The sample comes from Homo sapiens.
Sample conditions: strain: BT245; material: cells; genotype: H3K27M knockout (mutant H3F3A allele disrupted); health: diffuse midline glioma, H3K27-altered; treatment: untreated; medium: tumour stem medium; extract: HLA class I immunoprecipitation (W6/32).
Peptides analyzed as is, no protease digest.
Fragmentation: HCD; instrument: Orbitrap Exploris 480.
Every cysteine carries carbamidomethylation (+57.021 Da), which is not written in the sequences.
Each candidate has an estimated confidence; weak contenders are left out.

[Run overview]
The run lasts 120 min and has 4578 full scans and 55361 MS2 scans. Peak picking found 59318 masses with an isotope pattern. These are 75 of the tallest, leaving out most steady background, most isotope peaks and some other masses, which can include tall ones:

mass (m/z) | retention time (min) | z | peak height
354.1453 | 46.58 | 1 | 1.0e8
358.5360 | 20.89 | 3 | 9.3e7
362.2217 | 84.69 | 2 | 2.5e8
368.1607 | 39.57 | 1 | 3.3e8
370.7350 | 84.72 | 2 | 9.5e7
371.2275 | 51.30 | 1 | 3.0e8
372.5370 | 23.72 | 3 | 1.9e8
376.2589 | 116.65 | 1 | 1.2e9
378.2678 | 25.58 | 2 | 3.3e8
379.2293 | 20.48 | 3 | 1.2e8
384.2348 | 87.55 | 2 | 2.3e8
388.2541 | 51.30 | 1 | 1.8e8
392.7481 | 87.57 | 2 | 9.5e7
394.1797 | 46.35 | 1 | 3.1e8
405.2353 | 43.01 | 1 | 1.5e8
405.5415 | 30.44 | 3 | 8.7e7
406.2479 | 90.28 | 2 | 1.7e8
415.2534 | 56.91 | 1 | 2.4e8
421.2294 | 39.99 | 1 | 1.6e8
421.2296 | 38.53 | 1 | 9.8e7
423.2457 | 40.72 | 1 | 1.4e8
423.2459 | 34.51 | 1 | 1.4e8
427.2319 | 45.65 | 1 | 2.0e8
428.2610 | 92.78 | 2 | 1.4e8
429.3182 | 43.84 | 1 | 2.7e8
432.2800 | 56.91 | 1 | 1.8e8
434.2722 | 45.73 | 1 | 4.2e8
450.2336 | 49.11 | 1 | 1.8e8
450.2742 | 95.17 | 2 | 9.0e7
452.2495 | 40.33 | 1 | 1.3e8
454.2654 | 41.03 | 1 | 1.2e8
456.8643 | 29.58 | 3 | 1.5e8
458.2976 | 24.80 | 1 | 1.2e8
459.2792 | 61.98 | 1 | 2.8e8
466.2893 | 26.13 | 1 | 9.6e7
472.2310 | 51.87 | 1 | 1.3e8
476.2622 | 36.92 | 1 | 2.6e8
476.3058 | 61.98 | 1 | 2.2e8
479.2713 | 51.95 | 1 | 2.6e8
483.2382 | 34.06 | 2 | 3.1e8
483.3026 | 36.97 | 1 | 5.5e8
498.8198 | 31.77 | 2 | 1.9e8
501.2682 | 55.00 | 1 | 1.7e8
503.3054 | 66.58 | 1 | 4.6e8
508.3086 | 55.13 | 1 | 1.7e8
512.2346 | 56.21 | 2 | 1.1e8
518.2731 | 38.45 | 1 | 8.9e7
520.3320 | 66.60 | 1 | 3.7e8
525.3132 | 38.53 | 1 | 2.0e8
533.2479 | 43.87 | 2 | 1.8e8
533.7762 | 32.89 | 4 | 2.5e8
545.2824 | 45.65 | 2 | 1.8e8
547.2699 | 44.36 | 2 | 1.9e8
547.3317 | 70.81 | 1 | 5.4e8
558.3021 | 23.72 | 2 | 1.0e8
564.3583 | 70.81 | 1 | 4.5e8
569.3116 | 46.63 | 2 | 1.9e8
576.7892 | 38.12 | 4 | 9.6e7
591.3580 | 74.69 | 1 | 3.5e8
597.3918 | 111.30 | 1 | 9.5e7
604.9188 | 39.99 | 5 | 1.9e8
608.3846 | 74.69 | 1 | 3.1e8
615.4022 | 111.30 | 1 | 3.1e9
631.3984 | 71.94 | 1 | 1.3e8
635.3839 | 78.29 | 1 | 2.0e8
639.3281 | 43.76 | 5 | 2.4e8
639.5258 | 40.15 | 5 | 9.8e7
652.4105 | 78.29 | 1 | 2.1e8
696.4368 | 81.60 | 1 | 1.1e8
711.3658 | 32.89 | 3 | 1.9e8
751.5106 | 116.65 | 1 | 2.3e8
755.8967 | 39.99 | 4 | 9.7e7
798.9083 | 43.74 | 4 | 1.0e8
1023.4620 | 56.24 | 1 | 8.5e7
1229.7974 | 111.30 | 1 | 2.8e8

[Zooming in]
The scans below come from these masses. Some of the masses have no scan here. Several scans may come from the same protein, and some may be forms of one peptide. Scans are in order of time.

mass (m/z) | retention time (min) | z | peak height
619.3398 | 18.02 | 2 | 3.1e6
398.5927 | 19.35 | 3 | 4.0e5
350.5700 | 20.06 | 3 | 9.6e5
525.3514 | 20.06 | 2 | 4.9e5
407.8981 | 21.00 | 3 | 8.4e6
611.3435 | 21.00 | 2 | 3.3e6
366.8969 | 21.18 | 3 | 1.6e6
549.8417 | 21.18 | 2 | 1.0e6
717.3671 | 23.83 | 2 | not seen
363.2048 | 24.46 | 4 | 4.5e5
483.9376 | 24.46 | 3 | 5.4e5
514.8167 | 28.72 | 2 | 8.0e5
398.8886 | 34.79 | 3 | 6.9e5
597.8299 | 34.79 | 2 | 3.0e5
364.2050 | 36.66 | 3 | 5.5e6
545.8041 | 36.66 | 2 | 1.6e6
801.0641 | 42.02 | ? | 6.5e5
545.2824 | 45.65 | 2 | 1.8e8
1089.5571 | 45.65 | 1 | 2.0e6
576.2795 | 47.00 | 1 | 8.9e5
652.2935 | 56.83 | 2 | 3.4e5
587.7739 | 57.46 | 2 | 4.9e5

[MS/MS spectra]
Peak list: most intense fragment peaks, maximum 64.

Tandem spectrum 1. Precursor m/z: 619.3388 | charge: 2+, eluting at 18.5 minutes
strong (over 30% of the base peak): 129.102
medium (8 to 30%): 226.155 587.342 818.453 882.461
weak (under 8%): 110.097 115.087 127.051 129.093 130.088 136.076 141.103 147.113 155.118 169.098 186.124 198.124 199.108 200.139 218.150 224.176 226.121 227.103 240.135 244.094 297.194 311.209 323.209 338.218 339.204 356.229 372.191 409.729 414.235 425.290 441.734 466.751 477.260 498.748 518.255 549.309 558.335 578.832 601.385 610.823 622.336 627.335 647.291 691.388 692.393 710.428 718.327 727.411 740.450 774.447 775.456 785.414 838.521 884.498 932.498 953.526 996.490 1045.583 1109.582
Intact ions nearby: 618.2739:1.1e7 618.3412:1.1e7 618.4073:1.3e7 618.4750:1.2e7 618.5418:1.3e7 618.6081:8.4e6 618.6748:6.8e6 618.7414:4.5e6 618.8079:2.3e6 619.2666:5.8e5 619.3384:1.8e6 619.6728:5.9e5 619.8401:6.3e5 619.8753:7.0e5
Peak assignments: 136.076 is imm(Y), 224.176 is b2-H2O+, 338.218 is b3-H2O+, 339.204 is b3-NH3+, 356.229 is b3+, 409.729 is y7-CH4SO++, 441.734 is y7++, 466.751 is y8-CH4SO++, 498.748 is y8++, 558.335 is y5-CH4SO+, 587.342 is precursor-CH4SO++, 610.823 is precursor-NH3++, 622.336 is y5+, 818.453 is y7-CH4SO+, 882.461 is y7+, 932.498 is y8-CH4SO+, 996.490 is y8+, 1045.583 is y9-CH4SO+, 1109.582 is y9+
Call: KLNPYAKTM[Oxidation]R
Posterior probability: 0.90
From: Large ribosomal subunit protein uL4 (RPL4, P36578)

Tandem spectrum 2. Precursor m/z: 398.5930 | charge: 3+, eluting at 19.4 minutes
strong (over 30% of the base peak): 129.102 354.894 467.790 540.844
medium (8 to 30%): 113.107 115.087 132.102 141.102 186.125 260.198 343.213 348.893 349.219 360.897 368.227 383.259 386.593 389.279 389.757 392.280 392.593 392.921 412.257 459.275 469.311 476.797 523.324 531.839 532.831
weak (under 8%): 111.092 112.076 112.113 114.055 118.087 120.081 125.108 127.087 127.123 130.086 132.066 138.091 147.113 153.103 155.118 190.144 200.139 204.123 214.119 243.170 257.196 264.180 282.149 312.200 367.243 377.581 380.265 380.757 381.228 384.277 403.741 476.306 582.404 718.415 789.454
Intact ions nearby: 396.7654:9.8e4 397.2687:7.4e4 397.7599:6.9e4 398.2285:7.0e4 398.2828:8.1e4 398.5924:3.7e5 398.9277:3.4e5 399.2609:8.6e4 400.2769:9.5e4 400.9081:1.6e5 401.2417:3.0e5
Peak assignments: 120.081 is imm(F), 132.102 is y1+, 243.170 is y2-NH3+, 260.198 is y2+, 368.227 is b5++, 392.593 is precursor-H2O+++, 392.921 is precursor-NH3+++, 403.741 is b6++, 459.275 is b7-NH3++, 467.790 is b7++, 523.324 is b8-NH3++, 531.839 is b8++, 718.415 is b5-NH3+, 789.454 is b6-NH3+
Call: RRFFKAKKL
Posterior probability: 0.80
From: Transmembrane emp24 domain-containing protein 10 (TMED10, P49755), if the peptide is right

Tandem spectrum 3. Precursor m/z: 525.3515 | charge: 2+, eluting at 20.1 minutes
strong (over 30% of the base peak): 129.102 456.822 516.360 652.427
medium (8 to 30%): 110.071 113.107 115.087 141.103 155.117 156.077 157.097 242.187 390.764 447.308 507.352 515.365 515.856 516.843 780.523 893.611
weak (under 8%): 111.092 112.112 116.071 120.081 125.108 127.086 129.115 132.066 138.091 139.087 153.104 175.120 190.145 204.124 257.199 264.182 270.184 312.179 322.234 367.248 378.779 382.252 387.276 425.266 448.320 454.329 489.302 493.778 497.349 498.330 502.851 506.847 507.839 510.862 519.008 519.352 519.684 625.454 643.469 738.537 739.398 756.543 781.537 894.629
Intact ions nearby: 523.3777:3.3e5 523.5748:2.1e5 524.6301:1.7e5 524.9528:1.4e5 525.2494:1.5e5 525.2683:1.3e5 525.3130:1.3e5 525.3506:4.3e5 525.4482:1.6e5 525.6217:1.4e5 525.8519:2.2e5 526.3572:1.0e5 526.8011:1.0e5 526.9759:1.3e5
Peak assignments: 110.071 is imm(H), 129.102 is a2+, 129.115 is imm(R), 139.087 is b2-H2O+, 156.077 is y1+, 157.097 is b2+, 242.187 is a3+, 257.199 is internal-KK, 270.184 is b3+, 312.179 is y2+, 382.252 is y6-NH3++, 390.764 is y6++, 425.266 is y3+, 447.308 is y7++, 516.843 is precursor-NH3++, 652.427 is y5+, 738.537 is b7+, 780.523 is y6+, 893.611 is y7+, 894.629 is b8+
Call: GVLKKVIRH
Posterior probability: 0.99
From: Tenascin (TNC, P24821)

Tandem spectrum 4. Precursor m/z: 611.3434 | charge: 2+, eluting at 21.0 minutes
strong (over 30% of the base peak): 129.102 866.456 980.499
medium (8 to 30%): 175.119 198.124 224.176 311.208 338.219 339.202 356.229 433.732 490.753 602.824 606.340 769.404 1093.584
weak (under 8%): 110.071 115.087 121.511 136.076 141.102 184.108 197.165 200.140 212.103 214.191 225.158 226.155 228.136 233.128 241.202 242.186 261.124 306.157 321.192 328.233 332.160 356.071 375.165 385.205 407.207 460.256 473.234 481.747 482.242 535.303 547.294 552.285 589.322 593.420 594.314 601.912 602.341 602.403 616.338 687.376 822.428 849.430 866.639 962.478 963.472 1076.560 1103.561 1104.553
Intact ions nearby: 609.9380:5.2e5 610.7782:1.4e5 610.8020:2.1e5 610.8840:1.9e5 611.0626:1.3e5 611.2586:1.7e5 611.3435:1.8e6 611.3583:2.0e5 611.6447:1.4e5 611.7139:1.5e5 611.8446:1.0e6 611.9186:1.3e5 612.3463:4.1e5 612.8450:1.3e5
Relative to scan 1, this peptide measures about 15.99 Da lighter. Shared peaks include that scan's b3+. Moved by the same mass, divided by the ion's charge: that scan's y5+ to 606.340, y7+ to 866.456, y7++ to 433.732, y8+ to 980.499, y8++ to 490.753.
Peak assignments: 136.076 is imm(Y), 175.119 is y1+, 184.108 is internal-NP-CO, 200.140 is internal-AK, 212.103 is internal-NP, 214.191 is a2+, 224.176 is b2-H2O+, 225.158 is b2-NH3+, 228.136 is internal-LN, 233.128 is internal-PY-CO, 242.186 is b2+, 261.124 is internal-PY, 306.157 is y2+, 328.233 is a3+, 332.160 is internal-PYA, 338.219 is b3-H2O+, 339.202 is b3-NH3+, 356.229 is b3+, 375.165 is internal-NPY, 385.205 is y6++, 407.207 is y3+, 433.732 is y7++, 460.256 is internal-PYAK, 481.747 is y8-H2O++, 482.242 is y8-NH3++, 490.753 is y8++, 535.303 is y4+, 547.294 is y9++, 602.341 is precursor-H2O++, 602.824 is precursor-NH3++, 606.340 is y5+, 687.376 is b6+, 769.404 is y6+, 849.430 is y7-NH3+, 866.456 is y7+, 963.472 is y8-NH3+, 980.499 is y8+, 1076.560 is y9-NH3+, 1093.584 is y9+
Call: KLNPYAKTMR
Posterior probability: 0.99
From: Large ribosomal subunit protein uL4 (RPL4, P36578)

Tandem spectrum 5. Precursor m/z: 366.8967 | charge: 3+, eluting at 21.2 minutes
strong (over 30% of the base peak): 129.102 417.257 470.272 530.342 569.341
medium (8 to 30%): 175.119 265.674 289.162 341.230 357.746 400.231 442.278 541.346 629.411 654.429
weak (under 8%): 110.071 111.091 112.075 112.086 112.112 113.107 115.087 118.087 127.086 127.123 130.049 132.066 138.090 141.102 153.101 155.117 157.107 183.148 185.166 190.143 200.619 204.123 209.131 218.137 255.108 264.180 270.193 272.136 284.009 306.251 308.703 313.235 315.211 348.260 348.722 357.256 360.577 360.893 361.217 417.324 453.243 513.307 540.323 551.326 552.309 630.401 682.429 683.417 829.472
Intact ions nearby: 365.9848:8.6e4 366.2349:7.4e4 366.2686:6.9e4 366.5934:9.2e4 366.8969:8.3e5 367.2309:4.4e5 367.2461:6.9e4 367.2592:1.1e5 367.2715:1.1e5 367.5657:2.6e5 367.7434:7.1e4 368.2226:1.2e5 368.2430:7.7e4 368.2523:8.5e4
Peak assignments: 112.086 is imm(R-NH3), 127.086 is b2-NH3++, 157.107 is y1-H2O+, 175.119 is y1+, 200.619 is y3-NH3++, 209.131 is y3++, 265.674 is y4++, 270.193 is b2+, 272.136 is y2-NH3+, 289.162 is y2+, 313.235 is a3+, 315.211 is y5++, 341.230 is b3+, 360.893 is precursor-H2O+++, 400.231 is y3-NH3+, 417.257 is y3+, 442.278 is a4+, 453.243 is b4-NH3+, 470.272 is b4+, 530.342 is y4+, 541.346 is a5+, 551.326 is b5-H2O+, 552.309 is b5-NH3+, 569.341 is b5+, 629.411 is y5+, 654.429 is a6+, 682.429 is b6+
Call: RLAEVIKNR
Posterior probability: 0.99
From: Ubiquitin carboxyl-terminal hydrolase 19 (USP19, O94966)

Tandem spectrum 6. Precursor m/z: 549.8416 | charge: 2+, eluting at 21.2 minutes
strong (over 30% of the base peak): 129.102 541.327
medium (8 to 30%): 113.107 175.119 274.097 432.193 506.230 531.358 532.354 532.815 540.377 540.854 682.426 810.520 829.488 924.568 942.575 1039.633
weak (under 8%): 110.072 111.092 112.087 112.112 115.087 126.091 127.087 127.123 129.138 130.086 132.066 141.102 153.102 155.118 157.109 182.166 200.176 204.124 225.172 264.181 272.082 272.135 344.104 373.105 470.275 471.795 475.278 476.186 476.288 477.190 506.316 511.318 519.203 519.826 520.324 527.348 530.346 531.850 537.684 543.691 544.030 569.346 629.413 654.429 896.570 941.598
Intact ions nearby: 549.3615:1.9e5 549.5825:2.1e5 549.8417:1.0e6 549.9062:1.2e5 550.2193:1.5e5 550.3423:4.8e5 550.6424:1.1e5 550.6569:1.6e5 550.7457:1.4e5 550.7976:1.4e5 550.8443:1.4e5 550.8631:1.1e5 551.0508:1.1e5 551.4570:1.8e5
The same neutral mass as scan 5, at another charge and at about the same time. Shared peaks include scan 5's b4+, b5+, b6+, y1+, y4+ and y5+.
Peak assignments: 112.087 is imm(R-NH3), 157.109 is y1-H2O+, 175.119 is y1+, 272.135 is y2-NH3+, 470.275 is b4+, 471.795 is y8++, 530.346 is y4+, 541.327 is precursor-NH3++, 569.346 is b5+, 629.413 is y5+, 654.429 is a6+, 682.426 is b6+, 810.520 is b7+, 829.488 is y7+, 896.570 is a8+, 924.568 is b8+, 942.575 is y8+
Call: RLAEVIKNR
Posterior probability: 0.99
From: Ubiquitin carboxyl-terminal hydrolase 19 (USP19, O94966)

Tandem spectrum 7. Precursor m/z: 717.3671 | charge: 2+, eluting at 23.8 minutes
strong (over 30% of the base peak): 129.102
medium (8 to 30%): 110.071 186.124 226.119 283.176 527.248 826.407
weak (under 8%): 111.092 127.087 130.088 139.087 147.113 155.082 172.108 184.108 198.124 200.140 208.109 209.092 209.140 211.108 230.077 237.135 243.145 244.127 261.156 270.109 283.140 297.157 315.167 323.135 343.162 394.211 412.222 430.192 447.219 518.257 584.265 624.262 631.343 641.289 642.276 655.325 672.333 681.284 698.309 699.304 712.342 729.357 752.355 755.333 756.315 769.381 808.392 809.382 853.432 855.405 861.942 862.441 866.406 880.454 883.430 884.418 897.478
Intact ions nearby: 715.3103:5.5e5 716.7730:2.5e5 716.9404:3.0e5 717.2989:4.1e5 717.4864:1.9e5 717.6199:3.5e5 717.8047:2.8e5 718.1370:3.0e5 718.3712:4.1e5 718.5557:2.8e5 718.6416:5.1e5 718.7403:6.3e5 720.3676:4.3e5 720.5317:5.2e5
Peak assignments: no assignments
Call: not identified

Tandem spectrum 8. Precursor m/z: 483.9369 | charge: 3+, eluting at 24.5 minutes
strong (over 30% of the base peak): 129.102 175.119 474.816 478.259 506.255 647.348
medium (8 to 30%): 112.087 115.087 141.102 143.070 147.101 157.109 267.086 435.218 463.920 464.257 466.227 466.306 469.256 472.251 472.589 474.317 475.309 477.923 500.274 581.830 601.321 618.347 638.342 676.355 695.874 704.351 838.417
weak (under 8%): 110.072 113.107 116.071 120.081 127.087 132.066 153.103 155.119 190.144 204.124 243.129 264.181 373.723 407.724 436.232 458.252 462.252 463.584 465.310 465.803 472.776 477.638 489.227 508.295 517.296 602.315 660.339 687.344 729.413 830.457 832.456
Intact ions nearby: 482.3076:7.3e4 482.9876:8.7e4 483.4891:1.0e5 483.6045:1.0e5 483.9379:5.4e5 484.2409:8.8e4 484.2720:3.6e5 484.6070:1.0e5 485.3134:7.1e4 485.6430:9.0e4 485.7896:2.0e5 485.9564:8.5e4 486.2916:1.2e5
Peak assignments: 112.087 is imm(R-NH3), 120.081 is imm(F), 157.109 is y1-H2O+, 175.119 is y1+, 373.723 is y5++, 407.724 is b7-H2O++, 435.218 is b3+, 458.252 is b8-H2O++, 464.257 is y7-NH3++, 472.776 is y7++, 478.259 is precursor-NH3+++, 489.227 is b4-NH3+, 500.274 is y3-NH3+, 506.255 is b4+, 508.295 is y8++, 517.296 is y3+, 581.830 is y9++, 601.321 is y4-NH3+, 618.347 is y4+, 638.342 is b10++, 647.348 is y10++, 704.351 is b6+, 729.413 is y5-NH3+, 830.457 is y6-NH3+, 832.456 is b7+
Call: RMFAPTKTWRR
Posterior probability: 0.99
From: Large ribosomal subunit protein uL4 (RPL4, P36578)

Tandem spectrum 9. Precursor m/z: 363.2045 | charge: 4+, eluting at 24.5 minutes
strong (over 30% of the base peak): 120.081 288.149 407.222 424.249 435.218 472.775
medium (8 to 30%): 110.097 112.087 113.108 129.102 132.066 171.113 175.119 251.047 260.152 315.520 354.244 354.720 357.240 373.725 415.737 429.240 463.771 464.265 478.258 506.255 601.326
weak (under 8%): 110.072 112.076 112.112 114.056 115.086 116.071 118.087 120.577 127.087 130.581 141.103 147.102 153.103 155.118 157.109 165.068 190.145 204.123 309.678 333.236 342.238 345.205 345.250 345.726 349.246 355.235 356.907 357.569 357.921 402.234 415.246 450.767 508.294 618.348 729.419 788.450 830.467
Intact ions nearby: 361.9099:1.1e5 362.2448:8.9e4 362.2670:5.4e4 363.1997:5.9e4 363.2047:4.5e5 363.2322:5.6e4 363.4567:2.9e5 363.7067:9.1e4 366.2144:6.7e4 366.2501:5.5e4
Same neutral mass as scan 8, at another charge and at about the same time. The peaks in common include that scan's b3+, b4+, y1+, y4+, y5++, y7++ and y8++.
Peak assignments: 112.087 is imm(R-NH3), 120.081 is imm(F), 157.109 is y1-H2O+, 175.119 is y1+, 260.152 is a2+, 288.149 is b2+, 309.678 is y4++, 315.520 is y7+++, 373.725 is y5++, 407.222 is a3+, 415.246 is y6-H2O++, 415.737 is y6-NH3++, 424.249 is y6++, 435.218 is b3+, 463.771 is y7-H2O++, 464.265 is y7-NH3++, 472.775 is y7++, 478.258 is a4+, 506.255 is b4+, 508.294 is y8++, 601.326 is y4-NH3+, 618.348 is y4+, 729.419 is y5-NH3+, 830.467 is y6-NH3+
Call: RMFAPTKTWRR
Posterior probability: 0.99
From: Large ribosomal subunit protein uL4 (RPL4, P36578)

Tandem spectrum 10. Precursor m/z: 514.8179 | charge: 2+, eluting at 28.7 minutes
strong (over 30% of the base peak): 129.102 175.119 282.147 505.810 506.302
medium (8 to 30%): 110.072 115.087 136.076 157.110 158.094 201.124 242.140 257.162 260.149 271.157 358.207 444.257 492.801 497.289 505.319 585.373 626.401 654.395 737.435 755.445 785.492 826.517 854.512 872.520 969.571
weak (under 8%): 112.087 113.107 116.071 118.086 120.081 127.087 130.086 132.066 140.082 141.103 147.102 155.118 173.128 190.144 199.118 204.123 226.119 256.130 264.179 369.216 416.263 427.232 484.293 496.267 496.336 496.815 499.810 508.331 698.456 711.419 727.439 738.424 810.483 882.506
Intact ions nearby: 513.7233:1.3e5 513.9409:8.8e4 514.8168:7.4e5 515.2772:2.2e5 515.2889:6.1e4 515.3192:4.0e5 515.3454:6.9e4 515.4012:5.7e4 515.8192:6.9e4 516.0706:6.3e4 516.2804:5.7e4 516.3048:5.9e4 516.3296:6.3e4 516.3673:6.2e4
Peak assignments: 112.087 is imm(R-NH3), 157.110 is y1-H2O+, 158.094 is y1-NH3+, 173.128 is internal-SI-CO, 175.119 is y1+, 201.124 is internal-SI, 257.162 is y2-NH3+, 271.157 is b5++, 358.207 is y3-NH3+, 369.216 is b7-H2O++, 416.263 is a4+, 427.232 is b4-NH3+, 444.257 is b4+, 505.810 is precursor-H2O++, 506.302 is precursor-NH3++, 585.373 is y5+, 626.401 is a6+, 654.395 is b6+, 698.456 is y6+, 737.435 is b7-H2O+, 738.424 is b7-NH3+, 755.445 is b7+, 785.492 is y7+, 826.517 is a8+, 854.512 is b8+, 872.520 is y8+
Call: RSSIPITVR
Posterior probability: 0.99
From: DNA replication licensing factor MCM5 (MCM5, P33992)

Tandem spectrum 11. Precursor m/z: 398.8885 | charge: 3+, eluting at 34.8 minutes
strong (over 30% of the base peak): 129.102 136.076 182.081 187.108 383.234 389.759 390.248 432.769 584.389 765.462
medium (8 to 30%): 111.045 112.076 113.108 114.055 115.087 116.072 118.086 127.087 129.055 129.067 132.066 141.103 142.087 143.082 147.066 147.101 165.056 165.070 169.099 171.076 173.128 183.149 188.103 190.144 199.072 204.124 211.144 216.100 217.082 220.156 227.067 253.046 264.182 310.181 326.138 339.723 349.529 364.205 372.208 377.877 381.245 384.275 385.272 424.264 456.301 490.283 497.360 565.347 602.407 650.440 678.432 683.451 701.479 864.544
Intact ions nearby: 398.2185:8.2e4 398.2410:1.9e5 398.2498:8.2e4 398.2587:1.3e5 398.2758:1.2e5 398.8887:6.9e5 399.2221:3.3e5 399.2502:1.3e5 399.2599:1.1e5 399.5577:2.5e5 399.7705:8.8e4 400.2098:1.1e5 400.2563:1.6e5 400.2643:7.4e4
Peak assignments: 136.076 is imm(Y), 182.081 is y1+, 188.103 is a2+, 199.072 is b2-NH3+, 216.100 is b2+, 310.181 is y2+, 339.723 is y5++, 383.234 is y6++, 384.275 is internal-RVK, 432.769 is y7++, 490.283 is y8++, 497.360 is internal-IRVK, 565.347 is y4+, 678.432 is y5+, 765.462 is y6+
Call: NTDVSIRVKY
Posterior probability: 0.99
From: Alpha-2,8-sialyltransferase 8E (ST8SIA5, O15466)

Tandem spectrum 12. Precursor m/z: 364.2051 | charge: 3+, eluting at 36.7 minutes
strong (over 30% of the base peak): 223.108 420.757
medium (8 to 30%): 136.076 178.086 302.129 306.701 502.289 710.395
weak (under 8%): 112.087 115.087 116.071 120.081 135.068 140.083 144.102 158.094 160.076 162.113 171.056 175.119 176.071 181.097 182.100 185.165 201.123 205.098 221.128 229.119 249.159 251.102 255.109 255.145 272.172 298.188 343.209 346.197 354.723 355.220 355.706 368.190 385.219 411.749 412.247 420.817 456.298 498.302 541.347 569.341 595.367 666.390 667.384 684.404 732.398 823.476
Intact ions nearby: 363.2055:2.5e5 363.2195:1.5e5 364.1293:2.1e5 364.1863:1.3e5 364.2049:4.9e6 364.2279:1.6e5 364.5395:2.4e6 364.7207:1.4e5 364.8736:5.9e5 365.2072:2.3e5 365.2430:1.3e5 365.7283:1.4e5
Peak assignments: 112.087 is imm(R-NH3), 136.076 is imm(Y), 158.094 is y1-NH3+, 175.119 is y1+, 201.123 is internal-ID-CO, 223.108 is a2+, 229.119 is internal-ID, 251.102 is b2+, 255.145 is y2-NH3+, 272.172 is y2+, 298.188 is y5-NH3++, 306.701 is y5++, 343.209 is y3+, 385.219 is internal-IDR, 411.749 is y7-H2O++, 412.247 is y7-NH3++, 420.757 is y7++, 456.298 is y4+, 498.302 is internal-IDRL, 502.289 is y8++, 595.367 is y5-NH3+, 710.395 is y6-NH3+, 823.476 is y7-NH3+
Call: SYIDRLAPR
Posterior probability: 0.99
From: DNA replication licensing factor MCM7 (MCM7, P33993)

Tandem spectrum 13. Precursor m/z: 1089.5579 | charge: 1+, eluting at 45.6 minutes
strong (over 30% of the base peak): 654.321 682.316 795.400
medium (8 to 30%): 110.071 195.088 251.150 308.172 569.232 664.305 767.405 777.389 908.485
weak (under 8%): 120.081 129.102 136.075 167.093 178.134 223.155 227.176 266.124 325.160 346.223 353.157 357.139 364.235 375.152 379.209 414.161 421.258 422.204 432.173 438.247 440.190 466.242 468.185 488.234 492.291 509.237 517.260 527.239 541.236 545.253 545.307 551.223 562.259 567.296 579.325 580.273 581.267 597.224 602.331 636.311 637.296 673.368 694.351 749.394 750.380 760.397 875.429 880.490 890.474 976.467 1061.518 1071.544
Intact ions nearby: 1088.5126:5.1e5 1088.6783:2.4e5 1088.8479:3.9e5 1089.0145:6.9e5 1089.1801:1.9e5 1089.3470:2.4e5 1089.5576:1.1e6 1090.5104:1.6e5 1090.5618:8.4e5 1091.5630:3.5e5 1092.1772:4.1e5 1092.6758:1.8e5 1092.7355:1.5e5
Peak assignments: 110.071 is imm(H), 136.075 is imm(Y), 167.093 is internal-GH-CO, 195.088 is internal-GH, 223.155 is internal-HI-CO, 227.176 is internal-IL, 251.150 is internal-HI, 266.124 is internal-AGH, 308.172 is internal-GHI, 353.157 is internal-SAGH, 364.235 is internal-HIL, 375.152 is internal-TDSA, 379.209 is internal-AGHI, 421.258 is internal-GHIL, 488.234 is b5+, 517.260 is a6+, 527.239 is b6-H2O+, 545.253 is b6+, 545.307 is y4+, 602.331 is y5+, 654.321 is a7+, 664.305 is b7-H2O+, 673.368 is y6+, 682.316 is b7+, 760.397 is y7+, 767.405 is a8+, 777.389 is b8-H2O+, 795.400 is b8+, 875.429 is y8+, 880.490 is a9+, 890.474 is b9-H2O+, 908.485 is b9+, 976.467 is y9+, 1071.544 is precursor-H2O+
Call: ITDSAGHILY
Posterior probability: 0.99
From: Transmembrane emp24 domain-containing protein 10 (TMED10, P49755)

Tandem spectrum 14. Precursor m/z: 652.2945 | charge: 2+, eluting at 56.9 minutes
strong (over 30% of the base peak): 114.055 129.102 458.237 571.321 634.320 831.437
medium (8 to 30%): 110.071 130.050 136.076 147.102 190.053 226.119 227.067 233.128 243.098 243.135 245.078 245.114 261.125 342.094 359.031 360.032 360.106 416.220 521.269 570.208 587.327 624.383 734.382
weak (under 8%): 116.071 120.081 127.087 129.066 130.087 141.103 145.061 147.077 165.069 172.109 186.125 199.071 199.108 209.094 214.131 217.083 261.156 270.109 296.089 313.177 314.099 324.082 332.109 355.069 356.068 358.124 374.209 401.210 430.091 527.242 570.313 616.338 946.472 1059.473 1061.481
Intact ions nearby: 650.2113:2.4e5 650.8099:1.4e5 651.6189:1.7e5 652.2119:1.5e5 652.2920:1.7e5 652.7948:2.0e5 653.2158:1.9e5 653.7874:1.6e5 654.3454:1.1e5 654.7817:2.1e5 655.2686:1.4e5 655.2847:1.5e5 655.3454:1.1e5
Peak assignments: 114.055 is b1+, 130.050 is y1-H2O+, 136.076 is imm(Y), 214.131 is internal-GR, 217.083 is internal-ED-CO, 227.067 is internal-ED-H2O, 233.128 is internal-PY-CO, 243.098 is b2+, 245.078 is internal-ED, 245.114 is y2+, 261.125 is internal-PY, 342.094 is internal-EDD-H2O, 358.124 is b3+, 360.106 is internal-EDD, 374.209 is internal-PYL, 401.210 is y3+, 416.220 is y7++, 458.237 is y4+, 570.208 is b5+, 571.321 is y5+, 587.327 is internal-PYLGR, 734.382 is y6+, 831.437 is y7+, 946.472 is y8+, 1059.473 is b9+, 1061.481 is y9+
Call: [Acetyl]-AEDDPYLGRPE
Posterior probability: 0.99
From: Nuclear factor NF-kappa-B p105 subunit (NFKB1, P19838)

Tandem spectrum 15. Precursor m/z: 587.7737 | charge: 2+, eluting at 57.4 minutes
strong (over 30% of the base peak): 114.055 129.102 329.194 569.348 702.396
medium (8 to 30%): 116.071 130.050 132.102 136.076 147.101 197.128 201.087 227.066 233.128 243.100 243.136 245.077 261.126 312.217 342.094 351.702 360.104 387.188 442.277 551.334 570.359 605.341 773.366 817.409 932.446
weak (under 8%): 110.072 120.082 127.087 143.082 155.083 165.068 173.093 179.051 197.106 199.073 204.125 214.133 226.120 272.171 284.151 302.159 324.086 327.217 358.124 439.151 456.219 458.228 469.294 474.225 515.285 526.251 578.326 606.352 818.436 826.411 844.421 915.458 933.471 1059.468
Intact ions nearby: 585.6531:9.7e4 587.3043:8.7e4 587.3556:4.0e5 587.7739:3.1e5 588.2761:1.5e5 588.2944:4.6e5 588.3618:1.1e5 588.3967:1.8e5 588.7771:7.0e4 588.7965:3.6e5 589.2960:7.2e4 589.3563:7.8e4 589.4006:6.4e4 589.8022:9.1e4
Against scan 14, the neutral mass is about 129.04 Da lighter. Shared peaks include that scan's b1+, b2+, b3+ and b9+. Shifted by that mass: that scan's y2+ to 116.071 (y1+ here), y3+ to 272.171 (y2+ here), y4+ to 329.194 (y3+ here), y5+ to 442.277 (y4+ here), y6+ to 605.341 (y5+ here).
Peak assignments: 114.055 is b1+, 116.071 is y1+, 136.076 is imm(Y), 243.100 is b2+, 272.171 is y2+, 327.217 is internal-LGR, 329.194 is y3+, 342.094 is internal-EDD-H2O, 351.702 is y6++, 358.124 is b3+, 360.104 is internal-EDD, 442.277 is y4+, 605.341 is y5+, 702.396 is y6+, 932.446 is y8+, 1059.468 is b9+
Call: [Acetyl]-AEDDPYLGRP
Posterior probability: 0.99
From: Nuclear factor NF-kappa-B p105 subunit (NFKB1, P19838)

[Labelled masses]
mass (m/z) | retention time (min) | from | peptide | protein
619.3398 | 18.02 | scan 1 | KLNPYAKTM[Oxidation]R | RPL4
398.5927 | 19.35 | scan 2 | RRFFKAKKL (uncertain) | TMED10, if the peptide is right
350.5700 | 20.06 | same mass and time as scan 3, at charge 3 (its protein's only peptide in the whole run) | GVLKKVIRH | TNC (rests on one peptide)
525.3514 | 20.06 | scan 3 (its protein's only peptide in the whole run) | GVLKKVIRH | TNC (rests on one peptide)
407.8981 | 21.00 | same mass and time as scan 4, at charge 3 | KLNPYAKTMR | RPL4
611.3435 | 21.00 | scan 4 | KLNPYAKTMR | RPL4
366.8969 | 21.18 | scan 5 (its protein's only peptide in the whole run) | RLAEVIKNR | USP19 (rests on one peptide)
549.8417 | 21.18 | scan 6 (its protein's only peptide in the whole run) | RLAEVIKNR | USP19 (rests on one peptide)
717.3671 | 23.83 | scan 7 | unknown | -
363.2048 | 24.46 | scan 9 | RMFAPTKTWRR | RPL4
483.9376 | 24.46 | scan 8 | RMFAPTKTWRR | RPL4
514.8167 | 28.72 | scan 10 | RSSIPITVR | MCM5
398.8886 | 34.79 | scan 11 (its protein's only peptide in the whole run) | NTDVSIRVKY | ST8SIA5 (rests on one peptide)
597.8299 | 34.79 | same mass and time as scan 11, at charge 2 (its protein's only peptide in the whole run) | NTDVSIRVKY | ST8SIA5 (rests on one peptide)
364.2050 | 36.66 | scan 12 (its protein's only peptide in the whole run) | SYIDRLAPR | MCM7 (rests on one peptide)
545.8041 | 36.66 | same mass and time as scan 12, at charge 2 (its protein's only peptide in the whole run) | SYIDRLAPR | MCM7 (rests on one peptide)
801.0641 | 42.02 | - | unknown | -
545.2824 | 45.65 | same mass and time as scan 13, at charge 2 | ITDSAGHILY | TMED10
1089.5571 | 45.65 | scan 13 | ITDSAGHILY | TMED10
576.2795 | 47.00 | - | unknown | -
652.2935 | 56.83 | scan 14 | [Acetyl]-AEDDPYLGRPE | NFKB1
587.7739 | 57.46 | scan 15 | [Acetyl]-AEDDPYLGRP | NFKB1

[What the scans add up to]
- Scans 1, 4, 8 and 9: 2 peptides of Large ribosomal subunit protein uL4 (RPL4, P36578). These scans cover residues 100-110 and 327-336 of its 427 residues.
- Scans 14 and 15: 2 peptides of Nuclear factor NF-kappa-B p105 subunit (NFKB1, P19838). These scans cover residues 2-12 of its 968 residues.